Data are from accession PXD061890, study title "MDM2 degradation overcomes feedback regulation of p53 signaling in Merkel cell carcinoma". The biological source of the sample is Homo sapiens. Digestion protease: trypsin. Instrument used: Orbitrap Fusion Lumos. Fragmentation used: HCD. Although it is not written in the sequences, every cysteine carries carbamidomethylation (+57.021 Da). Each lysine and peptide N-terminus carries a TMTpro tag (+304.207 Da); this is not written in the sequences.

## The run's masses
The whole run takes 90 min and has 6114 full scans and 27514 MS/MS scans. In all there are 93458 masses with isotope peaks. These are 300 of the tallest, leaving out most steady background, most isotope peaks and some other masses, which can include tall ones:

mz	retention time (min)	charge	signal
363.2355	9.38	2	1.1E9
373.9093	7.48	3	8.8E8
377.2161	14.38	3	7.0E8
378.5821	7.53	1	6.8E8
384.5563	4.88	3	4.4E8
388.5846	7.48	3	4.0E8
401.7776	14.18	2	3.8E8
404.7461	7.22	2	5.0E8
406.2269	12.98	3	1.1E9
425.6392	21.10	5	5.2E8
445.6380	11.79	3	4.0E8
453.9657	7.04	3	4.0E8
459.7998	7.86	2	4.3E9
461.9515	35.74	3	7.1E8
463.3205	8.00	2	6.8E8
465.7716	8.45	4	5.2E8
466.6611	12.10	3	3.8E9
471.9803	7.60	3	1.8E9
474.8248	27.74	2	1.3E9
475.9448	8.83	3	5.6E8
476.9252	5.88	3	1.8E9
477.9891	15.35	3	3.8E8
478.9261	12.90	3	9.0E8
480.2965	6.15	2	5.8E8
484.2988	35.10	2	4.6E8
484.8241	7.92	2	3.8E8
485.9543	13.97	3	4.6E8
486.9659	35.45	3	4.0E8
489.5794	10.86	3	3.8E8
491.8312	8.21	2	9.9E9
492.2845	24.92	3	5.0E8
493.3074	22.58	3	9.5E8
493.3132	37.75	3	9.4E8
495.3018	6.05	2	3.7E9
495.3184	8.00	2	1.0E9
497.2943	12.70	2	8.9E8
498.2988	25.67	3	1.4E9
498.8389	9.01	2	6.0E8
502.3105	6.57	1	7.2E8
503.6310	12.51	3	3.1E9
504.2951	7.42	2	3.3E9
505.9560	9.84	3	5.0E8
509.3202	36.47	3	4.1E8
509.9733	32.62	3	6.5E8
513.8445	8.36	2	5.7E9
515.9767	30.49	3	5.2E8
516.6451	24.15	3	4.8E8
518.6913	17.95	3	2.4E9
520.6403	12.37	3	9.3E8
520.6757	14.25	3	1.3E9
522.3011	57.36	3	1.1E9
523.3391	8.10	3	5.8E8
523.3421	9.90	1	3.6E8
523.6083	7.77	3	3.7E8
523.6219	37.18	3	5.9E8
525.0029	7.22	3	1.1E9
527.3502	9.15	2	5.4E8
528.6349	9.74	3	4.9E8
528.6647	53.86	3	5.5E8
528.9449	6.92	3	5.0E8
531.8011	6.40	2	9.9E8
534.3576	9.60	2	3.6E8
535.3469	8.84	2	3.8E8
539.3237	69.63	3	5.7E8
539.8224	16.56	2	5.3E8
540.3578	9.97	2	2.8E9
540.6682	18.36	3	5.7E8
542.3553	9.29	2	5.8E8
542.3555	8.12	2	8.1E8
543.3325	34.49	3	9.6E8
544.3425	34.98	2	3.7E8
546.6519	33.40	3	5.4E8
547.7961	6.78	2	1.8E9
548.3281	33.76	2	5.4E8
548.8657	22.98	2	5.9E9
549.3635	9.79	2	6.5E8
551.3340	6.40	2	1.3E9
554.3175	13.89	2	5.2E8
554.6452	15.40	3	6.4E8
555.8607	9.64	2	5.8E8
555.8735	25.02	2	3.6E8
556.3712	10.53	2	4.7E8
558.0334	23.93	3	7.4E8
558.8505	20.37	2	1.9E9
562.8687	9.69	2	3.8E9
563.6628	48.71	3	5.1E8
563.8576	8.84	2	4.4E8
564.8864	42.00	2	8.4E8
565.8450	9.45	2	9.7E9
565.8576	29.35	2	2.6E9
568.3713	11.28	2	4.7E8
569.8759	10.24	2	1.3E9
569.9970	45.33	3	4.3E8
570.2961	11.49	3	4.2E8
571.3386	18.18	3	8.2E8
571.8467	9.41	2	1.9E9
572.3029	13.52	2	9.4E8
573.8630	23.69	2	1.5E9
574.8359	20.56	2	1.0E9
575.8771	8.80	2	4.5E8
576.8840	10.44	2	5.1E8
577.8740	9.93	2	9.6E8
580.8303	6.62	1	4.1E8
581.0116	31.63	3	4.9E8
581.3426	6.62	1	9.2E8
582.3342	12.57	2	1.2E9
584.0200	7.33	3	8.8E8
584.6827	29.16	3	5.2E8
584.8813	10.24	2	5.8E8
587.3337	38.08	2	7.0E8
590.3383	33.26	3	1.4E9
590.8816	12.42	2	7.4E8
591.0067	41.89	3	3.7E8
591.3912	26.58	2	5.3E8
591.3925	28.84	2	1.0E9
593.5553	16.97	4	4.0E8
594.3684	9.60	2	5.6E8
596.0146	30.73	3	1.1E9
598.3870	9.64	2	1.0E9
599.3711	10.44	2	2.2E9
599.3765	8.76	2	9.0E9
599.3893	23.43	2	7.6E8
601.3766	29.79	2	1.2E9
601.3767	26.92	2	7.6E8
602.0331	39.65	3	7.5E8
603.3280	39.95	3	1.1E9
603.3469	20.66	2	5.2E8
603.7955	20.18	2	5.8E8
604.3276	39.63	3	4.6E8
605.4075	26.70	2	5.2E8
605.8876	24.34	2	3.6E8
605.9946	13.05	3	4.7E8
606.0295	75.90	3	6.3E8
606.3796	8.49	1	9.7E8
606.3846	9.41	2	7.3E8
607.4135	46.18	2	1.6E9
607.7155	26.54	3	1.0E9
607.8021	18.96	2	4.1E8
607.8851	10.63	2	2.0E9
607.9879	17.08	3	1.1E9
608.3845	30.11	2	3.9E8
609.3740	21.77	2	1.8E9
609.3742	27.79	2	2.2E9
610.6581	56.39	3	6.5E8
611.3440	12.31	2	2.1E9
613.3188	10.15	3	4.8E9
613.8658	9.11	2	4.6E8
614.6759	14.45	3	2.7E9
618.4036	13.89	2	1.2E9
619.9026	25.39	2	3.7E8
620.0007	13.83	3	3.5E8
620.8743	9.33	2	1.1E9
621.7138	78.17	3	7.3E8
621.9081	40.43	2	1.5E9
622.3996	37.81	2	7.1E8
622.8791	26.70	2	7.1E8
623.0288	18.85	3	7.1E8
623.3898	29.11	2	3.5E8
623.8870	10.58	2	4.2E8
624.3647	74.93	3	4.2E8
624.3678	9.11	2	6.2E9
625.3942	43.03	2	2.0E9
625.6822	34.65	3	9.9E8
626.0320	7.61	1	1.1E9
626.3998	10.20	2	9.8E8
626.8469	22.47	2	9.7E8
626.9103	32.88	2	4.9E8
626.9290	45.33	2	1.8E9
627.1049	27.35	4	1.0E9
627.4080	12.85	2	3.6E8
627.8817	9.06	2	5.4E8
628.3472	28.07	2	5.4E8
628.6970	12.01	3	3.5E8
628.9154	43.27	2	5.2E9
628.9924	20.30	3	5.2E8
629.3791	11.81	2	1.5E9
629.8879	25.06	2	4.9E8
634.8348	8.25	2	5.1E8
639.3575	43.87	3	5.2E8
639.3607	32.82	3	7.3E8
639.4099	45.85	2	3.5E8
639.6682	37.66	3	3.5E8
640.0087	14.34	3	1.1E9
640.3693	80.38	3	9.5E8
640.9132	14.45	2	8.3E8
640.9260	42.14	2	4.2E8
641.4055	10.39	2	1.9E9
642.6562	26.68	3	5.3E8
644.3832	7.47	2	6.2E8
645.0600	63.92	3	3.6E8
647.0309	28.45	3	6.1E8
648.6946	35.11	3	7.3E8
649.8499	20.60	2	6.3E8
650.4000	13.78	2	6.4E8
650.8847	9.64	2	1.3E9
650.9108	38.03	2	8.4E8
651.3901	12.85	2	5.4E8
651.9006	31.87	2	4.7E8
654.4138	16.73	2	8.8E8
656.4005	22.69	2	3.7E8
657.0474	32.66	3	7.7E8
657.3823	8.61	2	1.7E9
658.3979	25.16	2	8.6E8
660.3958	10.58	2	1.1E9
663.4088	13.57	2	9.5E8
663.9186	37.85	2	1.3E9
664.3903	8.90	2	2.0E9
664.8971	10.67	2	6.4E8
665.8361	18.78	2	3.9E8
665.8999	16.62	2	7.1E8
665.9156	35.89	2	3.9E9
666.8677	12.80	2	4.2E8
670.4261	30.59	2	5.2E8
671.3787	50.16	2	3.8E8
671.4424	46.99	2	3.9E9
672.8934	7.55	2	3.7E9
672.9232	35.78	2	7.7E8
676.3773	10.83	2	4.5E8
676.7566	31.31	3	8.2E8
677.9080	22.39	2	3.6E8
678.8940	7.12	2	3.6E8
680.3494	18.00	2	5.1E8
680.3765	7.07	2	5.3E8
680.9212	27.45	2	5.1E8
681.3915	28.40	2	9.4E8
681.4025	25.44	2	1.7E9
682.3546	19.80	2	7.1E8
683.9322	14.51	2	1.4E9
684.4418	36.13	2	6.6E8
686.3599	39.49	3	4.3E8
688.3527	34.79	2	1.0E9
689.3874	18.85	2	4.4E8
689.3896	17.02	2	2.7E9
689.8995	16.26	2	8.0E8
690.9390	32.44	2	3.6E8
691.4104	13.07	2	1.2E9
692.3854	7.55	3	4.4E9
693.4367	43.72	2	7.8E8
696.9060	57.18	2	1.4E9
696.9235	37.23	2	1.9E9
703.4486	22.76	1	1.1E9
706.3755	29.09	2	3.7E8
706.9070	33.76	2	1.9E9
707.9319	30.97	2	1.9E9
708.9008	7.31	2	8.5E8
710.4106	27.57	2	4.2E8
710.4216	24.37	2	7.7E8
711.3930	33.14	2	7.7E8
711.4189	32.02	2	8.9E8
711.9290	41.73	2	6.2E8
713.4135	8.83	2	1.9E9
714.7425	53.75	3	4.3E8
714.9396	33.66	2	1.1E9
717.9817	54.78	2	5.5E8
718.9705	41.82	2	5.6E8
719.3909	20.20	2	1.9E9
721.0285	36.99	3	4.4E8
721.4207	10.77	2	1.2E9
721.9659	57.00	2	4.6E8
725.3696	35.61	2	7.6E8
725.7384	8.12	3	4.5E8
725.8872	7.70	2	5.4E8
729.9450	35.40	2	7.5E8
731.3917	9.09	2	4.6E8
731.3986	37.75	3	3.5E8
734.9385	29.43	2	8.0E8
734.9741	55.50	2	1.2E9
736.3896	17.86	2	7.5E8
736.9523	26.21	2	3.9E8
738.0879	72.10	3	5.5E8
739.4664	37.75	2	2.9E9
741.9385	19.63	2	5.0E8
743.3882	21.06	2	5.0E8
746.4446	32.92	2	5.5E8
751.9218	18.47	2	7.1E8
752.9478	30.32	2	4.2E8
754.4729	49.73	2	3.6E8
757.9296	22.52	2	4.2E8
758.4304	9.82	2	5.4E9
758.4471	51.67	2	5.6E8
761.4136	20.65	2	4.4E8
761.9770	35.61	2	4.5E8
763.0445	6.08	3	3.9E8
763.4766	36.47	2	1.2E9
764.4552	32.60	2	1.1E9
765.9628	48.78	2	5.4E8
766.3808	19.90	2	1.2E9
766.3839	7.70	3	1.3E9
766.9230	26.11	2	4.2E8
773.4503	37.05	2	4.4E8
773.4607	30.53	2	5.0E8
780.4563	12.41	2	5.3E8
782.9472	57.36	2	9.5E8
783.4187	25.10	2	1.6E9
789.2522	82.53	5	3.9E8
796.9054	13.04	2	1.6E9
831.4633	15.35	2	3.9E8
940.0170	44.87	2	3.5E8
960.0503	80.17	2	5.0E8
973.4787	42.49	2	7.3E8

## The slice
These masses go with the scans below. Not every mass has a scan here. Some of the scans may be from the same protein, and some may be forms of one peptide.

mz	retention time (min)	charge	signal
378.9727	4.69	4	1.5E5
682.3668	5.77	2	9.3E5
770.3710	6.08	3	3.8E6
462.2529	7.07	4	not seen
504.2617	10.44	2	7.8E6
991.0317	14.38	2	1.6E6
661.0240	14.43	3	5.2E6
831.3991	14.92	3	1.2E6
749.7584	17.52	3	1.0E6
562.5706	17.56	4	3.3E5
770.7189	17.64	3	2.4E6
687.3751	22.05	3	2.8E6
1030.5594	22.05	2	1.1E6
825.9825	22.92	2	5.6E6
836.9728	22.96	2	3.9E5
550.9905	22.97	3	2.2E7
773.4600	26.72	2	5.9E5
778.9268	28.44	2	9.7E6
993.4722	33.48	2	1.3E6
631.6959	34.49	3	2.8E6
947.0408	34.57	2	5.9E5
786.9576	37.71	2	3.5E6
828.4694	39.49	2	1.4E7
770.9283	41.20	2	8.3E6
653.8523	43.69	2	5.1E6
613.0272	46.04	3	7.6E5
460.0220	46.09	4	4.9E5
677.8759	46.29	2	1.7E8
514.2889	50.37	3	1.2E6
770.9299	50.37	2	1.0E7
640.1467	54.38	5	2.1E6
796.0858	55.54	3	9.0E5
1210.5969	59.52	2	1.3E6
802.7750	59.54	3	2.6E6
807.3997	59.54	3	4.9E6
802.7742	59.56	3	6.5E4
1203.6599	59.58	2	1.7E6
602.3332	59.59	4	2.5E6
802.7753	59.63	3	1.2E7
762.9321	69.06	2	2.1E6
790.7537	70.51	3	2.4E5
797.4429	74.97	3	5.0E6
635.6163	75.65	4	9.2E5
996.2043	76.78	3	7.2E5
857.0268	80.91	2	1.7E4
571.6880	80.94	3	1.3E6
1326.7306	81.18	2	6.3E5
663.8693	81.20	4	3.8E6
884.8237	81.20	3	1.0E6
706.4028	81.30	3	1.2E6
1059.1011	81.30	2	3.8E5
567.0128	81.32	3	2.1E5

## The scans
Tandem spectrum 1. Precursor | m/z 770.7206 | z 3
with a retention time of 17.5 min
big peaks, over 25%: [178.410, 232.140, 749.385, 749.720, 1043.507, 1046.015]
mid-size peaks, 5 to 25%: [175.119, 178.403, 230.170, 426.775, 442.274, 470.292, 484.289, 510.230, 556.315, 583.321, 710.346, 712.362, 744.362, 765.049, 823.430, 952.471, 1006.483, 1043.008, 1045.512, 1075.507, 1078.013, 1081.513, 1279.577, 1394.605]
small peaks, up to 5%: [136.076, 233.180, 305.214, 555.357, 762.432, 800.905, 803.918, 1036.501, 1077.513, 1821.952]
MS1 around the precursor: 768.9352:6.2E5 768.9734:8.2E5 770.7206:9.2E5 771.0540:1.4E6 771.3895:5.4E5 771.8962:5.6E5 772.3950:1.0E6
Candidate peptides:
* KDDM[Oxidation]DEEISIYDGR [0.99]
Source protein: Calmegin (CLGN, O14967)
Fragment matches: y2 232.140, p-CH4SO+++ 749.385, b3++ 484.289, y9 1081.513, b2++ 426.775, y11-CH4SO 1279.577, y6 710.346, y7 823.430, b7++ 744.362, y4 510.230, y12-CH4SO 1394.605, p-NH3+++ 765.049, y1 175.119, y8 952.471, whole tag 305.214, imm Y 136.076, b8++ 800.905

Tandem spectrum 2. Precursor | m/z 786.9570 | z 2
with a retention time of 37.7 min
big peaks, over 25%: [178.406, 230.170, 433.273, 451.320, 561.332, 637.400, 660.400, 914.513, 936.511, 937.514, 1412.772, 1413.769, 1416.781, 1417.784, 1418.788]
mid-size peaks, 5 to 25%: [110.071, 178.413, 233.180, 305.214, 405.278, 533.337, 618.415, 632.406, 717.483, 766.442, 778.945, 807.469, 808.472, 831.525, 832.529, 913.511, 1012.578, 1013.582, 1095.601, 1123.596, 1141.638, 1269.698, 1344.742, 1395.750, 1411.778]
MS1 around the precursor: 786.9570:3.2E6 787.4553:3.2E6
Candidate peptides:
* QQVFEWK [0.99]
Source protein: Alpha-L-iduronidase (IDUA, P35475)
Fragment matches: y1 451.320, b1 433.273, b2 561.332, y2 637.400, b5 936.511, b3 660.400, y4 913.511, whole tag 305.214, y3 766.442, b4 807.469, a1 405.278, a3 632.406, y5 1012.578, a2 533.337

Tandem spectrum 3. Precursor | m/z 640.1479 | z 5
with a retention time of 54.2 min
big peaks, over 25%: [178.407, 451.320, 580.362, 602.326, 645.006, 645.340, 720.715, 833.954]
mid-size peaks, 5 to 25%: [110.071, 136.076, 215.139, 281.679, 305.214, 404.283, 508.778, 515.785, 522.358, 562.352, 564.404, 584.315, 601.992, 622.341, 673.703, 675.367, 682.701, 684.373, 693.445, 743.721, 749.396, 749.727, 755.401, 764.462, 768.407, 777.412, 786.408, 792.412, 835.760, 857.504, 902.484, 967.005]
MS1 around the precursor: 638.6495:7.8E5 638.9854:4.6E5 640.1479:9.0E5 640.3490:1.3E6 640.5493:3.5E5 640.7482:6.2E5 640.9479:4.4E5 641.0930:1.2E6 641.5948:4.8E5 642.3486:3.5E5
Candidate peptides:
* FLQAHEHLSWLHEINSQELEK [0.99]
Source protein: Nuclear pore complex protein Nup133 (NUP133, Q8WUM0)
Fragment matches: y1 451.320, y2 580.362, b13+++ isotope 645.340, b13+++ 645.006, b15+++ 720.715, b11++ 833.954, b12+++ isotope 602.326, y2-H2O 562.352, b16+++ 749.727, y3 693.445, b7++ 584.315, imm H 110.071, b12+++ 601.992, b14+++ 682.701, b6++ 515.785, y2-H2O++ 281.679, b10-H2O++ 768.407, whole tag 305.214, b17+++ 792.412, b9++ 684.373, b10++ 777.412, b4 764.462, b13++ 967.005, b9-H2O++ 675.367, b12++ 902.484

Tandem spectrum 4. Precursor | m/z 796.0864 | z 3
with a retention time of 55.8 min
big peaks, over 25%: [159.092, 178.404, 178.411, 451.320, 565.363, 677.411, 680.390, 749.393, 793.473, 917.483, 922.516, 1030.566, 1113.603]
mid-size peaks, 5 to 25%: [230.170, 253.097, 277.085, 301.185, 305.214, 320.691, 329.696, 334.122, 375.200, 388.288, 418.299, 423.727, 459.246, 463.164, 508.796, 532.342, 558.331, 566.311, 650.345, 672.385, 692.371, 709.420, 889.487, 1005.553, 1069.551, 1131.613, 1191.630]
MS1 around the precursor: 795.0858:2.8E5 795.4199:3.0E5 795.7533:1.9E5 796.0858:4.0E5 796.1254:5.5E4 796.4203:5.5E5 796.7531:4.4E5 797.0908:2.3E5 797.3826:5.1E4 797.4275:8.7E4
Candidate peptides:
* INCGPALTWM[Oxidation]EIDNK [0.99]
Source protein: Rho GTPase-activating protein 32 (ARHGAP32, A7KAX9)
Fragment matches: b4 749.393, y3 680.390, b6 917.483, imm W 159.092, y2 565.363, b7 1030.566, y1 451.320, y5 922.516, y4 793.473, b8-H2O 1113.603, b8 1131.613, b1 418.299, b3 692.371, int(M[Oxidation]E) 277.085, b2 532.342, whole tag 305.214, y6-CH4SO 1005.553, int(WM[Oxidation]E) 463.164, a6 889.487, y6 1069.551, int(WM[Oxidation]) 334.122, y7-CH4SO 1191.630

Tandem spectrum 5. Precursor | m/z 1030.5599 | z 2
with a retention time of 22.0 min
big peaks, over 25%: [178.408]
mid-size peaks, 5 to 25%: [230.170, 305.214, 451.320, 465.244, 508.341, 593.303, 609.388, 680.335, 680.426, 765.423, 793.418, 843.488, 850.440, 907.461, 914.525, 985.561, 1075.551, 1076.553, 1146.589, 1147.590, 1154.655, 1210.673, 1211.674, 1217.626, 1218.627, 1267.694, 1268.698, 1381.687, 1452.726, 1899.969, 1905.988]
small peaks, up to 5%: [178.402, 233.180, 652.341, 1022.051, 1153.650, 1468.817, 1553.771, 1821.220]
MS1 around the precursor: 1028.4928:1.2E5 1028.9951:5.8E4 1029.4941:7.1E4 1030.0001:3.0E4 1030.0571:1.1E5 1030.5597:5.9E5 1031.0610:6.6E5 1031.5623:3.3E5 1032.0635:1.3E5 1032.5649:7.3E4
Candidate peptides:
* CQSLGGPAAAYATGK [0.99]
Source protein: Proline-rich protein 12 (PRR12, Q9ULL5)
Fragment matches: y4 680.426, y2 508.341, b3 680.335, b6 907.461, y3 609.388, b4 793.418, b9 isotope 1147.590, y5 843.488, b2 593.303, b5 850.440, b9 1146.589, b1 465.244, y6 914.525, y11 1267.694, y7 985.561, b8 isotope 1076.553, b10 1217.626, y10 isotope 1211.674, y1 451.320, b8 1075.551, whole tag 305.214, y10 1210.673, a4 765.423, y9 1153.650, p-NH3++ 1022.051, a3 652.341

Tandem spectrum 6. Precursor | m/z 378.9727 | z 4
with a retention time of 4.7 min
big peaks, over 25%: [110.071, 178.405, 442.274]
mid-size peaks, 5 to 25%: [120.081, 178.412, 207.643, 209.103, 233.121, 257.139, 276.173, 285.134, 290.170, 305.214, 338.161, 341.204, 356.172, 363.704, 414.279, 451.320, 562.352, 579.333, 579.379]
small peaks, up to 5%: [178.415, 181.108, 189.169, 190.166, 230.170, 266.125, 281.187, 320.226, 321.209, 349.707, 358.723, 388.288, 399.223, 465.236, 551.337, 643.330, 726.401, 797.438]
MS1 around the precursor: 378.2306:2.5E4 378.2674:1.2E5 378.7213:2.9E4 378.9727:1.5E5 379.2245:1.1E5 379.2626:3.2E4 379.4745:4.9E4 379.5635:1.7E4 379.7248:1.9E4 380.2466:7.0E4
Candidate peptides:
* HHFAHQK [0.99]
Source protein: Fatty acid 2-hydroxylase (FA2H, Q7L5A8)
Fragment matches: imm H 110.071, b1 442.274, y1 451.320, whole tag 305.214, a1 414.279, b2++ 290.170, int(HF) 285.134, imm F 120.081, b2 579.333, int(HFA) 356.172, b3++ 363.704, y2 579.379, int(HF-CO) 257.139, int(AH) 209.103, y2-NH3 562.352, b3 726.401, int(AH-CO) 181.108, b4 797.438, b4++ 399.223, a2 551.337, y3++ 358.723, int(HQ) 266.125

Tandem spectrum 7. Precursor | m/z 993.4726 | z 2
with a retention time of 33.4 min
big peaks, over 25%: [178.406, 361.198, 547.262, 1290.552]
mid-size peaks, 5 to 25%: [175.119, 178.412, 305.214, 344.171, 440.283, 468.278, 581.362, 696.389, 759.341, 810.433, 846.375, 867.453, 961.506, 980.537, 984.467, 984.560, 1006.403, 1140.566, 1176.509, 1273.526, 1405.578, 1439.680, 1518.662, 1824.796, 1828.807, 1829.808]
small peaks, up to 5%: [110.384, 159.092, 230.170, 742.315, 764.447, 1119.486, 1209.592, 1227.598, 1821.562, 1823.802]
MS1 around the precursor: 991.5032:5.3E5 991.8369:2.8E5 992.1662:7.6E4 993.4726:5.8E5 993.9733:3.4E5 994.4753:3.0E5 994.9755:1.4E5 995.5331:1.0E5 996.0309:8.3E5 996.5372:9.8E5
Candidate peptides:
* YLDNGLCSPDGEWR [0.99]
Source protein: Alpha-L-iduronidase (IDUA, P35475)
Fragment matches: y4 547.262, y11 1290.552, y2 361.198, b1 468.278, b3 696.389, y1 175.119, y13 1518.662, b2 581.362, y6 759.341, y8 1006.403, y10 1176.509, y12 1405.578, b6 980.537, b10 1439.680, b7 1140.566, a1 440.283, y7 846.375, b5 867.453, whole tag 305.214, y2-NH3 344.171, y11-NH3 1273.526, b4 810.433, p-H2O++ 984.467, b8 1227.598, y6-NH3 742.315, imm W 159.092, y9 1119.486, b8-H2O 1209.592

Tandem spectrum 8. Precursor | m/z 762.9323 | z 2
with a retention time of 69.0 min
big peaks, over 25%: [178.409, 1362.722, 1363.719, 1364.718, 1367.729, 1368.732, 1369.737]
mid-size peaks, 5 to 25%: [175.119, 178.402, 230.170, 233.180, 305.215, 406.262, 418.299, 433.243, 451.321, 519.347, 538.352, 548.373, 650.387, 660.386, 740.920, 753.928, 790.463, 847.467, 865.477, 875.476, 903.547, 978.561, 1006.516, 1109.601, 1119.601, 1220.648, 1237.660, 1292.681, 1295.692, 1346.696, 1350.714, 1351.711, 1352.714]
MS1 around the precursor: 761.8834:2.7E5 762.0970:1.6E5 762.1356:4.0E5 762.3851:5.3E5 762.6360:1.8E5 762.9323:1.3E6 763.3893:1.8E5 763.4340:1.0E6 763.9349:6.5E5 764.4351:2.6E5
Candidate peptides:
* TLMNTIMQLR [0.99]
Source protein: SWI/SNF-related matrix-associated actin-dependent regulator of chromatin subfamily A member 4 (SMARCA4, P51532) (or a close relative)
Fragment matches: y1 175.119, y9 1119.601, b5 865.477, y8 1006.516, b1 406.262, b6 978.561, y7 875.476, b2 519.347, b7 1109.601, b3 650.387, whole tag 305.215, b8 1237.660, p-H2O++ 753.928, b5-H2O 847.467, y5 660.386

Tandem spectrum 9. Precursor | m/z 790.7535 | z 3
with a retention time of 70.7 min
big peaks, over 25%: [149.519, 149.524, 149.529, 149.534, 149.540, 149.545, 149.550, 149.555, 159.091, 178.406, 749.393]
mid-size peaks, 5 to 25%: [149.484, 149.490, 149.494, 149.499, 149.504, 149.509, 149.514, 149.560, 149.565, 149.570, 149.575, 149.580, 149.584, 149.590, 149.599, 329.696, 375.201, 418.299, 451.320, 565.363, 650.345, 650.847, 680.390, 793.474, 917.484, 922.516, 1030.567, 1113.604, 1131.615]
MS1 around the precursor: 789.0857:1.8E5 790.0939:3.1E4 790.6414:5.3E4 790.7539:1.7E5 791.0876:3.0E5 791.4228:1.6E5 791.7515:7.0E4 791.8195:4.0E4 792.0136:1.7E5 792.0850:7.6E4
Compared with scan 4, this peptide measures about 16.00 Da lighter. Recurring here: that scan's b6, b7, b8, y1, y2, y3, y4 and y5.
Candidate peptides:
* INCGPALTWMEIDNK [0.99]
Source protein: Rho GTPase-activating protein 32 (ARHGAP32, A7KAX9)
Fragment matches: b4 749.393, imm W 159.091, y1 451.320, b6 917.484, y3 680.390, y2 565.363, b8-H2O 1113.604, b8 1131.615, y5 922.516, y4 793.474, b1 418.299, b7 1030.567

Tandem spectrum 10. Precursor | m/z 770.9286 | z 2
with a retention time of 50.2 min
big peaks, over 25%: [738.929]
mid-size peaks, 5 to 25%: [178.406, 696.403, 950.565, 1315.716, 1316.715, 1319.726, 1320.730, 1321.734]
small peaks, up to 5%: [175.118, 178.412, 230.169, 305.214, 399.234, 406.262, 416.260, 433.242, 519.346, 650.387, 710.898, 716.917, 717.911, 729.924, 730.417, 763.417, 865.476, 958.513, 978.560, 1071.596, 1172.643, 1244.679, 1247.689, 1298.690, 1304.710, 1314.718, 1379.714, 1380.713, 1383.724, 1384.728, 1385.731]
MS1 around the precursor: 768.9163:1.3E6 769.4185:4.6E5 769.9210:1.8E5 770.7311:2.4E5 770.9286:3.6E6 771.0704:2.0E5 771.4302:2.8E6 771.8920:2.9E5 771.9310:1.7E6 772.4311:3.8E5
Relative to scan 8, this peptide measures about 15.99 Da heavier. Recurring here: that scan's b1, b2, b3, b5, b6 and y1.
Candidate peptides:
* TLMNTIM[Oxidation]QLR [0.90]
Source protein: SWI/SNF-related matrix-associated actin-dependent regulator of chromatin subfamily A member 4 (SMARCA4, P51532) (or a close relative)
Fragment matches: p-CH4SO++ 738.929, a6 950.565, b5 865.476, y1 175.118, y9-CH4SO 1071.596, b1 406.262, b3 650.387, b6 978.560, y8-CH4SO 958.513, b2 519.346, y3-NH3 399.234, y3 416.260, whole tag 305.214

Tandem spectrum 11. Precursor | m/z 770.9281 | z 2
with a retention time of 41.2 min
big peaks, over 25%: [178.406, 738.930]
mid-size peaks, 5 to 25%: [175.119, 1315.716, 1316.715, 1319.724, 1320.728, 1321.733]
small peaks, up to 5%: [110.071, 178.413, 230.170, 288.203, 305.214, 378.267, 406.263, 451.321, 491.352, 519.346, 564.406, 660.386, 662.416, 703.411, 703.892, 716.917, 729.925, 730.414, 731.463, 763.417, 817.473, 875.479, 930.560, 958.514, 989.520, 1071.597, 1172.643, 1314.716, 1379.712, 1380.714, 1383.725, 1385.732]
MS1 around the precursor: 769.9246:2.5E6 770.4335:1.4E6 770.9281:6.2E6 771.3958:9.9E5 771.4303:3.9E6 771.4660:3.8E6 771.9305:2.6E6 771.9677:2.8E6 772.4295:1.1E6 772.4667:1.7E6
The same precursor as scan 10, but 9 min earlier. A modification may sit on another residue here, which would move the fragments between the two sites. The peaks in common include scan 10's b1, b2 and y1.
Candidate peptides:
* TLM[Oxidation]NTIMQLR [0.90]
Source protein: SWI/SNF-related matrix-associated actin-dependent regulator of chromatin subfamily A member 4 (SMARCA4, P51532) (or a close relative)
Fragment matches: p-CH4SO++ 738.930, y1 175.119, b1 406.263, y9-CH4SO 1071.597, y7 875.479, a2 491.352, y8-CH4SO 958.514, b6-CH4SO 930.560, b5-CH4SO 817.473, whole tag 305.214, b2 519.346, y2 288.203, y5 660.386, a1 378.267

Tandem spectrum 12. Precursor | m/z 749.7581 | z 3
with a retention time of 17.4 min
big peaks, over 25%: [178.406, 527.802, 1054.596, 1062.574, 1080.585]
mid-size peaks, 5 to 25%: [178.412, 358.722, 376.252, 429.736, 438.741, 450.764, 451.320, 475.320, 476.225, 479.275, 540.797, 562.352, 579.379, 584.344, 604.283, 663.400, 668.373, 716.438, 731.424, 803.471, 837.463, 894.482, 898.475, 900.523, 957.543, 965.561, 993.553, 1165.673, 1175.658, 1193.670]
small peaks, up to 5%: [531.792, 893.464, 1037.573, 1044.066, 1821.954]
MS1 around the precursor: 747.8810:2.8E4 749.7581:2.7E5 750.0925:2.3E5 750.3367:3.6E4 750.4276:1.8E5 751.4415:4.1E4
Candidate peptides:
* AVSTSSGVSIPGPSHQK [0.99]
Source protein: Intermembrane lipid transfer protein VPS13D (VPS13D, Q5THJ4)
Fragment matches: y7++ 527.802, y7 1054.596, b9-H2O 1062.574, b9 1080.585, b7 894.482, y2 579.379, b8 993.553, y1 451.320, b10-H2O 1175.658, y5++ 450.764, y6 957.543, b2 475.320, y6++ 479.275, b1 376.252, b3 562.352, y3 716.438, b6 837.463, b4 663.400, y5 900.523, b10 1193.670, y3++ 358.722, int(PGPSH) 476.225, int(PGPSHQ) 604.283, y4 803.471, y8++ 584.344, a10 1165.673, a8 965.561, y7-NH3 1037.573

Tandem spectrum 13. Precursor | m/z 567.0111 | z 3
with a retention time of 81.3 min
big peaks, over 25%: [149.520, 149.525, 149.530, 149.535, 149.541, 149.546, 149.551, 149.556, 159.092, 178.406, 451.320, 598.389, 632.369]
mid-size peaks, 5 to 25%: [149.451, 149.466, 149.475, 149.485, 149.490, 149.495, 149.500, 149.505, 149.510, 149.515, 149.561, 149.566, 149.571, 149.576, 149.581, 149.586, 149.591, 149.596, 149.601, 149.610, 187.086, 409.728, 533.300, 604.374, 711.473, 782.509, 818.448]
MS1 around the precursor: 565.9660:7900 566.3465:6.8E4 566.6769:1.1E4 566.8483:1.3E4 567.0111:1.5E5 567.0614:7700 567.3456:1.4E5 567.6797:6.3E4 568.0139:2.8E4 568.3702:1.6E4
Candidate peptides:
* GGNVWVALFK [0.99]
Source protein: Collagen alpha-1(VIII) chain (COL8A1, P27658)
Fragment matches: b4 632.369, imm W 159.092, y2 598.389, y1 451.320, b5 818.448, b3 533.300, y4 782.509, y3 711.473, a4 604.374

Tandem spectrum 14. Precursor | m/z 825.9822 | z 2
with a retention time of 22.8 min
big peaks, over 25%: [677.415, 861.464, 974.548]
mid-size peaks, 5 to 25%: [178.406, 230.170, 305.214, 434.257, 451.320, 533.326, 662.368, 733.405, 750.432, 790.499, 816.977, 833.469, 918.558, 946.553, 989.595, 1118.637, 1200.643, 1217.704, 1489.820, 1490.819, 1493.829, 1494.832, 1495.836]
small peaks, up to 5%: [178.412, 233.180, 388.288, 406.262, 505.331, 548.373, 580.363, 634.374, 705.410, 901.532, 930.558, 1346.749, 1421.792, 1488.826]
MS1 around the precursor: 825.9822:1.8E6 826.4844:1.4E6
Candidate peptides:
* EVEAQLPEK [0.99]
Source protein: SWI/SNF-related matrix-associated actin-dependent regulator of chromatin subfamily A member 4 (SMARCA4, P51532)
Fragment matches: y3 677.415, b5 861.464, b6 974.548, b1 434.257, b3 662.368, y4 790.499, b4 733.405, y1 451.320, b2 533.326, y6 989.595, a5 833.469, y7 1118.637, y8 1217.704, whole tag 305.214, a6 946.553, y5 918.558, b8 1200.643, p-H2O++ 816.977, a1 406.262, y5-NH3 901.532, a3 634.374, a2 505.331, y2 580.363, a4 705.410

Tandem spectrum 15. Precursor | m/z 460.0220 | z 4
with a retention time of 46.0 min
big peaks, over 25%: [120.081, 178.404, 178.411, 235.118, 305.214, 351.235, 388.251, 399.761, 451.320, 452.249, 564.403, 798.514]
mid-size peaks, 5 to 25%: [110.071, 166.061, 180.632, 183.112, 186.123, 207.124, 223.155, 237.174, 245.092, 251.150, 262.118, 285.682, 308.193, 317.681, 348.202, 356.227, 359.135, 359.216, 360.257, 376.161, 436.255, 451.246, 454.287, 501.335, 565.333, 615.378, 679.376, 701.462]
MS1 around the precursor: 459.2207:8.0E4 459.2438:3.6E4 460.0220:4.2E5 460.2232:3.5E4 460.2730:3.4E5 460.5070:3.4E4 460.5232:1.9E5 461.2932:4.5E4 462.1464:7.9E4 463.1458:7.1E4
Candidate peptides:
* M[Oxidation]LNFNVPHIK [0.99]
Source protein: Sec1 family domain-containing protein 1 (SCFD1, Q8WVM8)
Fragment matches: b1 452.249, y1 451.320, whole tag 305.214, y2 564.403, y4++ 399.761, int(PH) 235.118, y3++ 351.235, y4 798.514, imm F 120.081, y3 701.462, int(NF) 262.118, b2 565.333, imm H 110.071, b3 679.376, int(PH-CO) 207.124, b3-CH4SO 615.378, int(HI-CO) 223.155, int(NFN) 376.161, int(HI) 251.150, b2-CH4SO 501.335, int(PHI) 348.202

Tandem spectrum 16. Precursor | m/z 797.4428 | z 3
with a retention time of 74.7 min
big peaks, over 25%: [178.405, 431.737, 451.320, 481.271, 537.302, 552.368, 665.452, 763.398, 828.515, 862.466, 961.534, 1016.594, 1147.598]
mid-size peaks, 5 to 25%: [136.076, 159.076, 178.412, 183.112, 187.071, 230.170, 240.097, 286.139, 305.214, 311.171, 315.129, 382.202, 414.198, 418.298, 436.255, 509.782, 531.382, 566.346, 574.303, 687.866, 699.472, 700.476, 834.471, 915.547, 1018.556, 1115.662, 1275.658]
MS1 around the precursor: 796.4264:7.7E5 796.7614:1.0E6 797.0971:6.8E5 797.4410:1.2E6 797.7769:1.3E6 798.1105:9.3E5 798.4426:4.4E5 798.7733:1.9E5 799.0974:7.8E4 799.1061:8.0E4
Candidate peptides:
* MTPEVVGEQVTSYLTK [0.99]
Source protein: Cytosolic non-specific dipeptidase (CNDP2, Q96KP4)
Fragment matches: b5 862.466, y2 552.368, b4 763.398, b6 961.534, y1 451.320, y3 665.452, b2 537.302, b8 1147.598, y6 1016.594, y4 828.515, y5 915.547, b7 1018.556, b1 436.255, int(VGEQ) 414.198, int(GEQ) 315.129, int(GE) 187.071, int(VGE) 286.139, imm Y 136.076, b9 1275.658, a5 834.471, int(GE-CO) 159.076, whole tag 305.214, y7 1115.662

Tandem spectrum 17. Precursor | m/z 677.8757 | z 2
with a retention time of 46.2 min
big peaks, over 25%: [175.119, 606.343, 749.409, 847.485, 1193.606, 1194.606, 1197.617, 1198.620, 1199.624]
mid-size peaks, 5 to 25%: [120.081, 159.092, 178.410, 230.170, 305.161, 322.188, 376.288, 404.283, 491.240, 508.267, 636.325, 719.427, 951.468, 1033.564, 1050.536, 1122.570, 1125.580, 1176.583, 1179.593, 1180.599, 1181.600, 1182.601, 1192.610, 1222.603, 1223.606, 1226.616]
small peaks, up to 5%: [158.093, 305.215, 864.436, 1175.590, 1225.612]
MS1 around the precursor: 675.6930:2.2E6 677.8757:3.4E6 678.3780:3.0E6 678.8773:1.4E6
Candidate peptides:
* VSDIQWFR [0.99]
Source protein: Phosphomevalonate kinase (PMVK, Q15126)
Fragment matches: y5 749.409, b3 606.343, b5 847.485, y1 175.119, y7 951.468, imm W 159.092, b4 719.427, b1 404.283, y2-NH3 305.161, y3-NH3 491.240, b6 1033.564, a1 376.288, y3 508.267, y4 636.325, y2 322.188, imm F 120.081, whole tag 305.215, y1-NH3 158.093, y6 864.436

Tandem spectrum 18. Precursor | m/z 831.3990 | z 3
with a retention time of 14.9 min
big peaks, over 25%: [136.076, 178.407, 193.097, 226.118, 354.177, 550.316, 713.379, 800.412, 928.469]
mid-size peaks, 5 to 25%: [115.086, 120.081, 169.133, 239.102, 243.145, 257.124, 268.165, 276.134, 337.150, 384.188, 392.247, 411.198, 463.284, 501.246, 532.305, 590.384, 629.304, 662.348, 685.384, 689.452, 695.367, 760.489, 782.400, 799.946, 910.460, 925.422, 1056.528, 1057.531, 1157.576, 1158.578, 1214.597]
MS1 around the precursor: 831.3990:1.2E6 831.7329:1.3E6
Candidate peptides:
* NYP[Oxidation]SAGFGDPLGAGAGWSYER [0.40]
Source protein: Proline-rich protein 12 (PRR12, Q9ULL5), if the peptide is right
Fragment matches: imm Y 136.076, b7 1057.531, imm F 120.081, b4 782.400, b3 695.367, b6 910.460, y8 925.422

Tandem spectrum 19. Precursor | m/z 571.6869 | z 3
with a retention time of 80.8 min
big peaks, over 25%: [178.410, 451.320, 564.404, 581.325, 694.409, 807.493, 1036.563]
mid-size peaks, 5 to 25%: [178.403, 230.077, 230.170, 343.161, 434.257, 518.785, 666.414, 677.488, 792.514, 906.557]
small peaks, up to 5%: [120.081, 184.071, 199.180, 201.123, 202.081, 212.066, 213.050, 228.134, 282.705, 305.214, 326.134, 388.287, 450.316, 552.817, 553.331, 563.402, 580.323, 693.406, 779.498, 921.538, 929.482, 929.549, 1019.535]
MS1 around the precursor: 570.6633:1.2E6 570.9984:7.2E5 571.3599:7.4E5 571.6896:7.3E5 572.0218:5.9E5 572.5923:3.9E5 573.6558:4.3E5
Candidate peptides:
* EFIINDILK [0.99]
Source protein: Intermembrane lipid transfer protein VPS13D (VPS13D, Q5THJ4)
Fragment matches: b3 694.409, y2 564.404, y1 451.320, b2 581.325, b6 1036.563, b4 807.493, int(IND) 343.161, b1 434.257, a3 666.414, y3 677.488, int(ND) 230.077, y4 792.514, y5 906.557, int(IN) 228.134, whole tag 305.214, int(ND-CO) 202.081, b5 921.538, a2 553.331, b6-NH3 1019.535, imm F 120.081, y2++ 282.705, a4 779.498

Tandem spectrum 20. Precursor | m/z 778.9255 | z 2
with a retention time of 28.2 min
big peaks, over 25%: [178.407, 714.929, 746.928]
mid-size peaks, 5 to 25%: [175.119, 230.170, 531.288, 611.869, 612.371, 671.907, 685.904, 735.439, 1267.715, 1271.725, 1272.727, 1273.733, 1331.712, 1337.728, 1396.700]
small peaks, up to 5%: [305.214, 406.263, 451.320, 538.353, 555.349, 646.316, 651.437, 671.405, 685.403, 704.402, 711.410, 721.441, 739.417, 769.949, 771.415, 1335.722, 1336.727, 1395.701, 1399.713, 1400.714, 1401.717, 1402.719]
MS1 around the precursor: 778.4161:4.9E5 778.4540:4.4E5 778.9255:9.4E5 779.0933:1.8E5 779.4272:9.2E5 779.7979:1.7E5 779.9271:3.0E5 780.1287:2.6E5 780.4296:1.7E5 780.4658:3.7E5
Candidate peptides:
* TLM[Oxidation]NTIM[Oxidation]QLR [0.60]
Source protein: SWI/SNF-related matrix-associated actin-dependent regulator of chromatin subfamily A member 4 (SMARCA4, P51532) (or a close relative), if the peptide is right
Fragment matches: p-CH4SO++ 746.928, y1 175.119, whole tag 305.214, b1 406.263

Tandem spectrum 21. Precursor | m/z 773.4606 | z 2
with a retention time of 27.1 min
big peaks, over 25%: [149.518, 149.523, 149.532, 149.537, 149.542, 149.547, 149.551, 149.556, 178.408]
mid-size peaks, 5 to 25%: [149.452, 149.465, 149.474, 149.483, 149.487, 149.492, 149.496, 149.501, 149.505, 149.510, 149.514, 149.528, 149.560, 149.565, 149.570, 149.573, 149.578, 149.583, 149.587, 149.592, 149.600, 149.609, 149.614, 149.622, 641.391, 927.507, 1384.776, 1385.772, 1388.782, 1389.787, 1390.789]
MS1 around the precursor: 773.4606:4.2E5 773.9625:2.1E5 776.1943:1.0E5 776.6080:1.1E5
Candidate peptides: unknown

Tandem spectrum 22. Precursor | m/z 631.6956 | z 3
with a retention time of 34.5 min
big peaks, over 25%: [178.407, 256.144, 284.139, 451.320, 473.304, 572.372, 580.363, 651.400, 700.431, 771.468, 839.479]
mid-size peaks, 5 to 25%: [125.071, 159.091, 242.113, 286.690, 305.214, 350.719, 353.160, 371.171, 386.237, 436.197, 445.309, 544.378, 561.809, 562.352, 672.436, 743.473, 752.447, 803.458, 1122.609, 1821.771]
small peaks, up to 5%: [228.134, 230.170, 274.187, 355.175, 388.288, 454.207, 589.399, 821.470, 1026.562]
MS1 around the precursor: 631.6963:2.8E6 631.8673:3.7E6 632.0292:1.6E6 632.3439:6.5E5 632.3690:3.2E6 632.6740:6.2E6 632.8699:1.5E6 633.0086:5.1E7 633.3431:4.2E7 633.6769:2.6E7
Candidate peptides:
* PAVQAPWSTAEK [0.99]
Source protein: Intersectin-1 (ITSN1, Q15811)
Fragment matches: b5 771.468, b2 473.304, b4 700.431, y2 580.363, b3 572.372, y1 451.320, int(PW-CO) 256.144, int(PW) 284.139, y3 651.400, y5 839.479, y4 752.447, int(PWS) 371.171, a3 544.378, whole tag 305.214, y7 1122.609, a5 743.473, imm W 159.091, y2-H2O 562.352, y7++ 561.809, int(PWS-H2O) 353.160, a2 445.309, a4 672.436, int(VQ) 228.134, int(APW) 355.175, y5-H2O 821.470

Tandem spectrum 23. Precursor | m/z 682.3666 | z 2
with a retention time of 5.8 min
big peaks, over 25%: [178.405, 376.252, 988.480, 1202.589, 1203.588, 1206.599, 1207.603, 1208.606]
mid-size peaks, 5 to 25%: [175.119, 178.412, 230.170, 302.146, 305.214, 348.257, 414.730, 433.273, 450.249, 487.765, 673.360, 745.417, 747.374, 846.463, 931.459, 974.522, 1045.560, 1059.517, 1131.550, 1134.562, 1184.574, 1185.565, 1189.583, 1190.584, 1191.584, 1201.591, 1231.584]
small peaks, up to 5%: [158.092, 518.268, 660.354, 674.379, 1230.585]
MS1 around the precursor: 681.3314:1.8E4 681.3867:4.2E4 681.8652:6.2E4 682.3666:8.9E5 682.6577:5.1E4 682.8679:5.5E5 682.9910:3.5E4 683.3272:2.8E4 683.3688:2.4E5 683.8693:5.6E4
Candidate peptides:
* AGPSGATAGASGR [0.99]
Source protein: Proline-rich protein 12 (PRR12, Q9ULL5)
Fragment matches: y12 988.480, b1 376.252, y11 931.459, b2 433.273, p-H2O++ 673.360, a1 348.257, b6 745.417, y1 175.119, whole tag 305.214, y9 747.374, b10 1045.560, y3-NH3 302.146, b7 846.463, b9 974.522, y1-NH3 158.092, y6 518.268, b5 674.379

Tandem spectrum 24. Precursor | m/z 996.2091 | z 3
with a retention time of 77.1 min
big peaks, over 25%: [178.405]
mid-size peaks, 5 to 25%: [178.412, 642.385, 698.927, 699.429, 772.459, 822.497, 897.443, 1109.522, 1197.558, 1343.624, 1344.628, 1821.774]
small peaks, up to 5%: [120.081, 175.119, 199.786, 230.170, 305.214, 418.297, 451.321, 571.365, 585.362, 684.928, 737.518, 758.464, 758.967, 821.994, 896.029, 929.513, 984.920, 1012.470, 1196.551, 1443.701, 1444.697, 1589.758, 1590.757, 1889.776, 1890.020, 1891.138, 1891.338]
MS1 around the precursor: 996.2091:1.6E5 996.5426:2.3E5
Candidate peptides:
* KPSTFNLFVFSPDTGAVSGSYR via the M+1 peak [0.99]
Source protein: Alpha-L-iduronidase (IDUA, P35475)
Fragment matches: b6++ 642.385, b7++ isotope 699.429, b8++ 772.459, y11 1109.522, y13 isotope 1344.628, b7++ 698.927, y9 897.443, b9++ isotope 822.497, y13 1343.624, y12 isotope 1197.558, b9++ 821.994, y12 1196.551, b1 737.518, y15 isotope 1590.757, imm F 120.081, y10 1012.470, b5++ 585.362, y15 1589.758, y1 175.119, whole tag 305.214

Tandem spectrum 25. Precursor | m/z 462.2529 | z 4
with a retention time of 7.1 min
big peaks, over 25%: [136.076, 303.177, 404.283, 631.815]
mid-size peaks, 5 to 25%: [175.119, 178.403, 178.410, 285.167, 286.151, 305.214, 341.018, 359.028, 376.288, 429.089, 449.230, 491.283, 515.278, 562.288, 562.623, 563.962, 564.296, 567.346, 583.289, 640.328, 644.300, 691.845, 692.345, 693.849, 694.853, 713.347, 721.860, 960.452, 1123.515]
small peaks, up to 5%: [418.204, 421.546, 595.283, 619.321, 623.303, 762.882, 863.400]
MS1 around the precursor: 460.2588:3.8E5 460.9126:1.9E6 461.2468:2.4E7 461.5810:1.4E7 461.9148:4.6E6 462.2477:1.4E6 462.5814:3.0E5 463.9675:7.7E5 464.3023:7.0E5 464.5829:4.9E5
Candidate peptides:
* VYPERPRPEDQR [0.99]
Source protein: Homocysteine-responsive endoplasmic reticulum-resident ubiquitin-like domain member 1 protein (HERPUD1, Q15011)
Fragment matches: y2 303.177, b1 404.283, imm Y 136.076, y10-NH3++ 631.815, b10+++ 515.278, y11-NH3++ 713.347, y2-NH3 286.151, y1 175.119, a1 376.288, b2 567.346, y11++ 721.860, y5 644.300, whole tag 305.214, y9-NH3++ 583.289, y2-H2O 285.167, y7++ 449.230, y10++ 640.328, int(PRPED) 595.283, y3 418.204

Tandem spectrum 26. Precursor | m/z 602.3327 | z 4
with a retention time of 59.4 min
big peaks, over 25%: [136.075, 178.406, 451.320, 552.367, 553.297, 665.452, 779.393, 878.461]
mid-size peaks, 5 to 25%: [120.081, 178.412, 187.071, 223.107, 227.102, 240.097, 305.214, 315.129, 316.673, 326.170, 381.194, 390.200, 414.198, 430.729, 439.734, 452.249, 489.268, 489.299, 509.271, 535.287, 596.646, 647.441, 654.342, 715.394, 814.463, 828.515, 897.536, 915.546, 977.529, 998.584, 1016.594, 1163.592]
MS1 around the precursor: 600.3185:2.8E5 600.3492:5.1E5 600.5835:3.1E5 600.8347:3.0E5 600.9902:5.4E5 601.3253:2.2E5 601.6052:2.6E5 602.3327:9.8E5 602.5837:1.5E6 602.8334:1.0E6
Compared with scan 16, this peptide measures about 16.00 Da heavier. Recurring here: that scan's y1, y2, y3, y4, y5 and y6. Shifted by that mass: that scan's b1 to 452.249, b2 to 553.297, b4 to 779.393, b5 to 878.461, b6 to 977.529.
Candidate peptides:
* M[Oxidation]TPEVVGEQVTSYLTK [0.99]
Source protein: Cytosolic non-specific dipeptidase (CNDP2, Q96KP4)
Fragment matches: y2 552.367, b4 779.393, y1 451.320, b2 553.297, b5 878.461, imm Y 136.075, y3 665.452, b1 452.249, b6 977.529, int(GEQ) 315.129, y3-H2O 647.441, int(PE) 227.102, y5 915.546, y6 1016.594, int(VGEQ) 414.198, y6-H2O 998.584, int(GE) 187.071, y10++ 715.394, y4 828.515, int(PEV) 326.170, whole tag 305.214, b2-CH4SO 489.299, y5-H2O 897.536, y12++ 814.463, b2-H2O 535.287, b8 1163.592

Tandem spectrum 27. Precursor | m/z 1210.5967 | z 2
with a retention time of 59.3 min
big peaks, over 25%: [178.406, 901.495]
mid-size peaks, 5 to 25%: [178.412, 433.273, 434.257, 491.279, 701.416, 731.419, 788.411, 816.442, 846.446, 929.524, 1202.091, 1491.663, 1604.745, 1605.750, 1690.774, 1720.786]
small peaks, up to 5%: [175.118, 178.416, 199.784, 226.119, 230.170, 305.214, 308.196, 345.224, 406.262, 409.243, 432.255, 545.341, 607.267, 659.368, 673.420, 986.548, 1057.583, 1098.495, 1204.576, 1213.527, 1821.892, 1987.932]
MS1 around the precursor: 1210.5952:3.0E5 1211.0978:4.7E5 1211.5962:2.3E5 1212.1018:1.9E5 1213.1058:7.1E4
Candidate peptides:
* EGPIDLGACNQDDWISAVR [0.99]
Source protein: Ubiquitin carboxyl-terminal hydrolase isozyme L5 (UCHL5, Q9Y5K5)
Fragment matches: y6 731.419, b1 434.257, b5 816.442, y14 isotope 1605.750, y7 846.446, p-NH3++ 1202.091, y14 1604.745, b6 929.524, y13 1491.663, b2 491.279, b4 701.416, y1 175.118, a4 673.420, y4 432.255, a1 406.262, b8 1057.583, y5 545.341, whole tag 305.214, b7 986.548, y3 345.224

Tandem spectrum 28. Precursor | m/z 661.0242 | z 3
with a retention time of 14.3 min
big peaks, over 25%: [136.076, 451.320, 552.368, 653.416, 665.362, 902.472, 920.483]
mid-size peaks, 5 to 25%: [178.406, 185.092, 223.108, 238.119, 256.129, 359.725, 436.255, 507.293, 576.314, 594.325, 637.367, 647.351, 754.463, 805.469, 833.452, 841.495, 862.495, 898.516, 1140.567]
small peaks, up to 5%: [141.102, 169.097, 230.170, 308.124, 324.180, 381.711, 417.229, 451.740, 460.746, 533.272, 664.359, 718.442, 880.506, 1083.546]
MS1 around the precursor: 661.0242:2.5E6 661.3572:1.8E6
Candidate peptides:
* MASAPASYGSTTTK [0.99]
Source protein: Sec1 family domain-containing protein 1 (SCFD1, Q8WVM8)
Fragment matches: b4 665.362, y2 552.368, y1 451.320, imm Y 136.076, y3 653.416, b7 920.483, b7-H2O 902.472, b3 594.325, b6 833.452, int(SAP-H2O) 238.119, y6 898.516, b4-H2O 647.351, y4 754.463, int(SAP) 256.129, b3-H2O 576.314, b2 507.293, y5 841.495, a4 637.367, b1 436.255, b9 1140.567, int(AP-CO) 141.102, int(SYG) 308.124, int(AP) 169.097, y6-H2O 880.506, b8 1083.546

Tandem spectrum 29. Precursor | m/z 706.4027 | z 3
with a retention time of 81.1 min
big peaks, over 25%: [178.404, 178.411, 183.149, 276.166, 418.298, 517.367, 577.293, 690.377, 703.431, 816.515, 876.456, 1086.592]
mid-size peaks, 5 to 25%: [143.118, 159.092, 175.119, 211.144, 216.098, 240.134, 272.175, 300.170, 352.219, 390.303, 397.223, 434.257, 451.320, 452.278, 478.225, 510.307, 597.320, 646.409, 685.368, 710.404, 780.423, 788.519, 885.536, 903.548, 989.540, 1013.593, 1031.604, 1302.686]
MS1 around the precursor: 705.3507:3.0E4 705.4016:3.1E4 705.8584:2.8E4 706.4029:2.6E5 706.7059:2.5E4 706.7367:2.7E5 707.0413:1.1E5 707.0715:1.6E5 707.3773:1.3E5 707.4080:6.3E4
Candidate peptides:
* IVEGISQPIWLVSDTR [0.99]
Source protein: Phosphomevalonate kinase (PMVK, Q15126)
Fragment matches: b4 703.431, y9 1086.592, y2 276.166, y7 876.456, b1 418.298, y6 690.377, int(PI-CO) 183.149, b2 517.367, b5 816.515, y5 577.293, b3 646.409, b7 1031.604, b6-H2O 885.536, imm W 159.092, y4 478.225, int(PIW) 397.223, b7-H2O 1013.593, y8 989.540, b6 903.548, a5 788.519, a1 390.303, int(SQ) 216.098, y1 175.119, int(PIWL) 510.307, int(IW-CO) 272.175, int(IW) 300.170, int(PI) 211.144

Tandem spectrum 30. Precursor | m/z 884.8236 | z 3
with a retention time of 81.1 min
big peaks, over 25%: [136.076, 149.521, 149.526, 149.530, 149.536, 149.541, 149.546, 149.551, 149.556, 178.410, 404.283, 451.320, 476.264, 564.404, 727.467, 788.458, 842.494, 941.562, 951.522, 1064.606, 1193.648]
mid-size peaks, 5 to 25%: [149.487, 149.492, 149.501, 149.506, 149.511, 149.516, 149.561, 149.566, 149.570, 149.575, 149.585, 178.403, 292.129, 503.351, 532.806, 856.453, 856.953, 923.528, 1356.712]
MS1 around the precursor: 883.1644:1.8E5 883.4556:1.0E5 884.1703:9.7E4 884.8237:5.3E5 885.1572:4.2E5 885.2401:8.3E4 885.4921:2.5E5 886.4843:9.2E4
Candidate peptides:
* VVGGGNYIEYQNLVDYIK [0.99]
Source protein: Sec1 family domain-containing protein 1 (SCFD1, Q8WVM8)
Fragment matches: y1 451.320, b7 951.522, b9 1193.648, b6 788.458, y2 564.404, imm Y 136.076, y4 842.494, b8 1064.606, y5 941.562, y3 727.467, b1 404.283, b2 503.351, a7 923.528, int(YQ) 292.129, b10 1356.712

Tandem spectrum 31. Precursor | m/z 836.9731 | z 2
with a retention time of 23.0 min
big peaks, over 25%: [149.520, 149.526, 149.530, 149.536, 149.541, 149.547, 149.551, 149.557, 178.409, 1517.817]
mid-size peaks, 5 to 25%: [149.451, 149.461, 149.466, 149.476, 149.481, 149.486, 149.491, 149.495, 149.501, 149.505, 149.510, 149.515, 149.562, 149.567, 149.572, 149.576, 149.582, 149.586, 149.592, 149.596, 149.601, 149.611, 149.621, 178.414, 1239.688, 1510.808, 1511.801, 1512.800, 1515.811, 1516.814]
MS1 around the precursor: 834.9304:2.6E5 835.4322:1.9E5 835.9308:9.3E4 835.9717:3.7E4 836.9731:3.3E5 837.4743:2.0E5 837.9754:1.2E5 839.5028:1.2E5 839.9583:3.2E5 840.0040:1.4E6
Candidate peptides:
* EVEAQLPEK, carrying a sodium ion in place of a proton (+21.982 Da) at an undetermined site [0.35]
Source protein: SWI/SNF-related matrix-associated actin-dependent regulator of chromatin subfamily A member 4 (SMARCA4, P51532), if the peptide is right
Fragment matches: y8 1239.688

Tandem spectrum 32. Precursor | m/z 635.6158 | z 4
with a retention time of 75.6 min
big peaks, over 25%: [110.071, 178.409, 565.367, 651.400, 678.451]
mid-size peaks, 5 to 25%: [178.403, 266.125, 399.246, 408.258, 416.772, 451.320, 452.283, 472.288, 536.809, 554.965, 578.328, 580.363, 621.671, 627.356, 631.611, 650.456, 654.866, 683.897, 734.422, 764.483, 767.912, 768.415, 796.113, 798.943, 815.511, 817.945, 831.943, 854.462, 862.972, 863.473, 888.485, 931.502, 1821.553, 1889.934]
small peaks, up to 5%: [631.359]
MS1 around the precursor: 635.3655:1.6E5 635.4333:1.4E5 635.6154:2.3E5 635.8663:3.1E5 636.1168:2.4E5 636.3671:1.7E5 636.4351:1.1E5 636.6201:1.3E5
Candidate peptides:
* FLLHQETLPEQLLAEK with a sodium ion in place of a proton (+21.982 Da) (unlocalised) [0.90]
Source protein: Nuclear pore complex protein Nup133 (NUP133, Q8WUM0)
Fragment matches: b3 678.451, imm H 110.071, b2 565.367, y3 651.400, y12++ isotope 863.473, y11++ 798.943, y8++ 627.356, b11++ 831.943, y12++ 862.972, y1 451.320, y10++ 734.422, b1 452.283, y2 580.363, p-NH3++++ isotope 631.611, b5++ 472.288, y4 764.483, b4 815.511, y12-NH3++ 854.462, b4++ 408.258, b7-H2O++ 578.328, b10++ isotope 768.415, b10++ 767.912, b6++ 536.809, y9++ 683.897, b12++ 888.485, y13++ 931.502, a3 650.456, int(HQ) 266.125, p-NH3++++ 631.359

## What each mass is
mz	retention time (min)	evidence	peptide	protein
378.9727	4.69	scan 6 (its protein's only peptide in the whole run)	HHFAHQK	FA2H (rests on one peptide)
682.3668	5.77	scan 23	AGPSGATAGASGR	PRR12
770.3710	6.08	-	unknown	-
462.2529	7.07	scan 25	VYPERPRPEDQR	HERPUD1
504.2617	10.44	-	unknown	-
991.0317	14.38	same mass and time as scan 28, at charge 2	MASAPASYGSTTTK	SCFD1
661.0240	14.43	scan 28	MASAPASYGSTTTK	SCFD1
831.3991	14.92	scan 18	NYP[Oxidation]SAGFGDPLGAGAGWSYER (only a guess)	PRR12, if the peptide is right
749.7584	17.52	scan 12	AVSTSSGVSIPGPSHQK	VPS13D
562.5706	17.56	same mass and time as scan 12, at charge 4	AVSTSSGVSIPGPSHQK	VPS13D
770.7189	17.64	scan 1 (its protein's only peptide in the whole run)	KDDM[Oxidation]DEEISIYDGR	CLGN (rests on one peptide)
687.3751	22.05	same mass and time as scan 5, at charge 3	CQSLGGPAAAYATGK	PRR12
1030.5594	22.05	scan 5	CQSLGGPAAAYATGK	PRR12
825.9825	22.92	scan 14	EVEAQLPEK	SMARCA4
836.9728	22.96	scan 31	EVEAQLPEK + a sodium ion in place of a proton (+21.982 Da) (site open) (only a guess)	SMARCA4, if the peptide is right
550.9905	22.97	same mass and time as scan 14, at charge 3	EVEAQLPEK	SMARCA4
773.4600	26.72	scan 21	unknown	-
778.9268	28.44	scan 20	TLM[Oxidation]NTIM[Oxidation]QLR (uncertain)	SMARCA4 (or a close relative), if the peptide is right
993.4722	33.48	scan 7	YLDNGLCSPDGEWR	IDUA
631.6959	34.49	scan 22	PAVQAPWSTAEK	ITSN1
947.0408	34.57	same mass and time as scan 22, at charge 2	PAVQAPWSTAEK	ITSN1
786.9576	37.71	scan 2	QQVFEWK	IDUA
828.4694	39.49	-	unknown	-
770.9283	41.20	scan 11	TLM[Oxidation]NTIMQLR	SMARCA4 (or a close relative)
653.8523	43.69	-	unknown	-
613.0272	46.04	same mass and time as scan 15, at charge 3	M[Oxidation]LNFNVPHIK	SCFD1
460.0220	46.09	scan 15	M[Oxidation]LNFNVPHIK	SCFD1
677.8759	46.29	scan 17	VSDIQWFR	PMVK
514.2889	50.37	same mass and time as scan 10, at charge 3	TLMNTIM[Oxidation]QLR	SMARCA4 (or a close relative)
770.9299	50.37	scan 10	TLMNTIM[Oxidation]QLR	SMARCA4 (or a close relative)
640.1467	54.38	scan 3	FLQAHEHLSWLHEINSQELEK	NUP133
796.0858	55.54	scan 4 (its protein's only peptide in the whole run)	INCGPALTWM[Oxidation]EIDNK	ARHGAP32 (rests on one peptide)
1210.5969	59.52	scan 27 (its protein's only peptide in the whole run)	EGPIDLGACNQDDWISAVR	UCHL5 (rests on one peptide)
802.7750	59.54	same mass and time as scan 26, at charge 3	M[Oxidation]TPEVVGEQVTSYLTK	CNDP2
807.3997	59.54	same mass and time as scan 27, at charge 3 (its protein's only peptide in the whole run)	EGPIDLGACNQDDWISAVR	UCHL5 (rests on one peptide)
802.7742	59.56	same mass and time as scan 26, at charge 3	M[Oxidation]TPEVVGEQVTSYLTK	CNDP2
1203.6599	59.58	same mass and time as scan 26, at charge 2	M[Oxidation]TPEVVGEQVTSYLTK	CNDP2
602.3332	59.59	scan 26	M[Oxidation]TPEVVGEQVTSYLTK	CNDP2
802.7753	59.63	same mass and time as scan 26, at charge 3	M[Oxidation]TPEVVGEQVTSYLTK	CNDP2
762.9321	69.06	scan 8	TLMNTIMQLR	SMARCA4 (or a close relative)
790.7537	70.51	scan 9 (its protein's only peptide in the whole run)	INCGPALTWMEIDNK	ARHGAP32 (rests on one peptide)
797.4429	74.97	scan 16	MTPEVVGEQVTSYLTK	CNDP2
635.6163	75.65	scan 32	FLLHQETLPEQLLAEK plus a sodium ion in place of a proton (+21.982 Da), site not determined	NUP133
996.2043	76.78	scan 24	KPSTFNLFVFSPDTGAVSGSYR via the M+1 peak	IDUA
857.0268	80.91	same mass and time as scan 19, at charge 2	EFIINDILK	VPS13D
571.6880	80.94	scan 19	EFIINDILK	VPS13D
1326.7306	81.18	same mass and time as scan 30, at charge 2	VVGGGNYIEYQNLVDYIK	SCFD1
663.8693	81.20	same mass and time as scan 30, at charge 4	VVGGGNYIEYQNLVDYIK	SCFD1
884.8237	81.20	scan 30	VVGGGNYIEYQNLVDYIK	SCFD1
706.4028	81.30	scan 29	IVEGISQPIWLVSDTR	PMVK
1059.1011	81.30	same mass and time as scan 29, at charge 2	IVEGISQPIWLVSDTR	PMVK
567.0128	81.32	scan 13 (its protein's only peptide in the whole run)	GGNVWVALFK	COL8A1 (rests on one peptide)

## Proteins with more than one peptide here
- Scans 2, 7 and 24: 3 peptides of Alpha-L-iduronidase (IDUA, P35475). These scans cover residues 147-153, 475-488 and 598-619 of its 653 residues.
- Scans 3 and 32: 2 peptides of Nuclear pore complex protein Nup133 (NUP133, Q8WUM0). These scans cover residues 928-948 and 1001-1016 of its 1156 residues.
- Scans 5 and 23: 2 peptides of Proline-rich protein 12 (PRR12, Q9ULL5). These scans cover residues 349-361 and 417-431 of its 2036 residues. Scan 18 may belong here too.
- Scans 8, 10, 11 and 14: 2 peptides of SWI/SNF-related matrix-associated actin-dependent regulator of chromatin subfamily A member 4 (SMARCA4, P51532). These scans cover residues 983-991 and 1034-1043 of its 1647 residues. 1 of the peptides could also come from a close relative. Scans 20 and 31 may belong here too.
- Scans 12 and 19: 2 peptides of Intermembrane lipid transfer protein VPS13D (VPS13D, Q5THJ4). These scans cover residues 4043-4051 and 4327-4343 of its 4388 residues.
- Scans 15, 28 and 30: 3 peptides of Sec1 family domain-containing protein 1 (SCFD1, Q8WVM8). These scans cover residues 26-35, 502-515 and 595-612 of its 642 residues.
- Scans 17 and 29: 2 peptides of Phosphomevalonate kinase (PMVK, Q15126). These scans cover residues 95-110 and 112-119 of its 192 residues.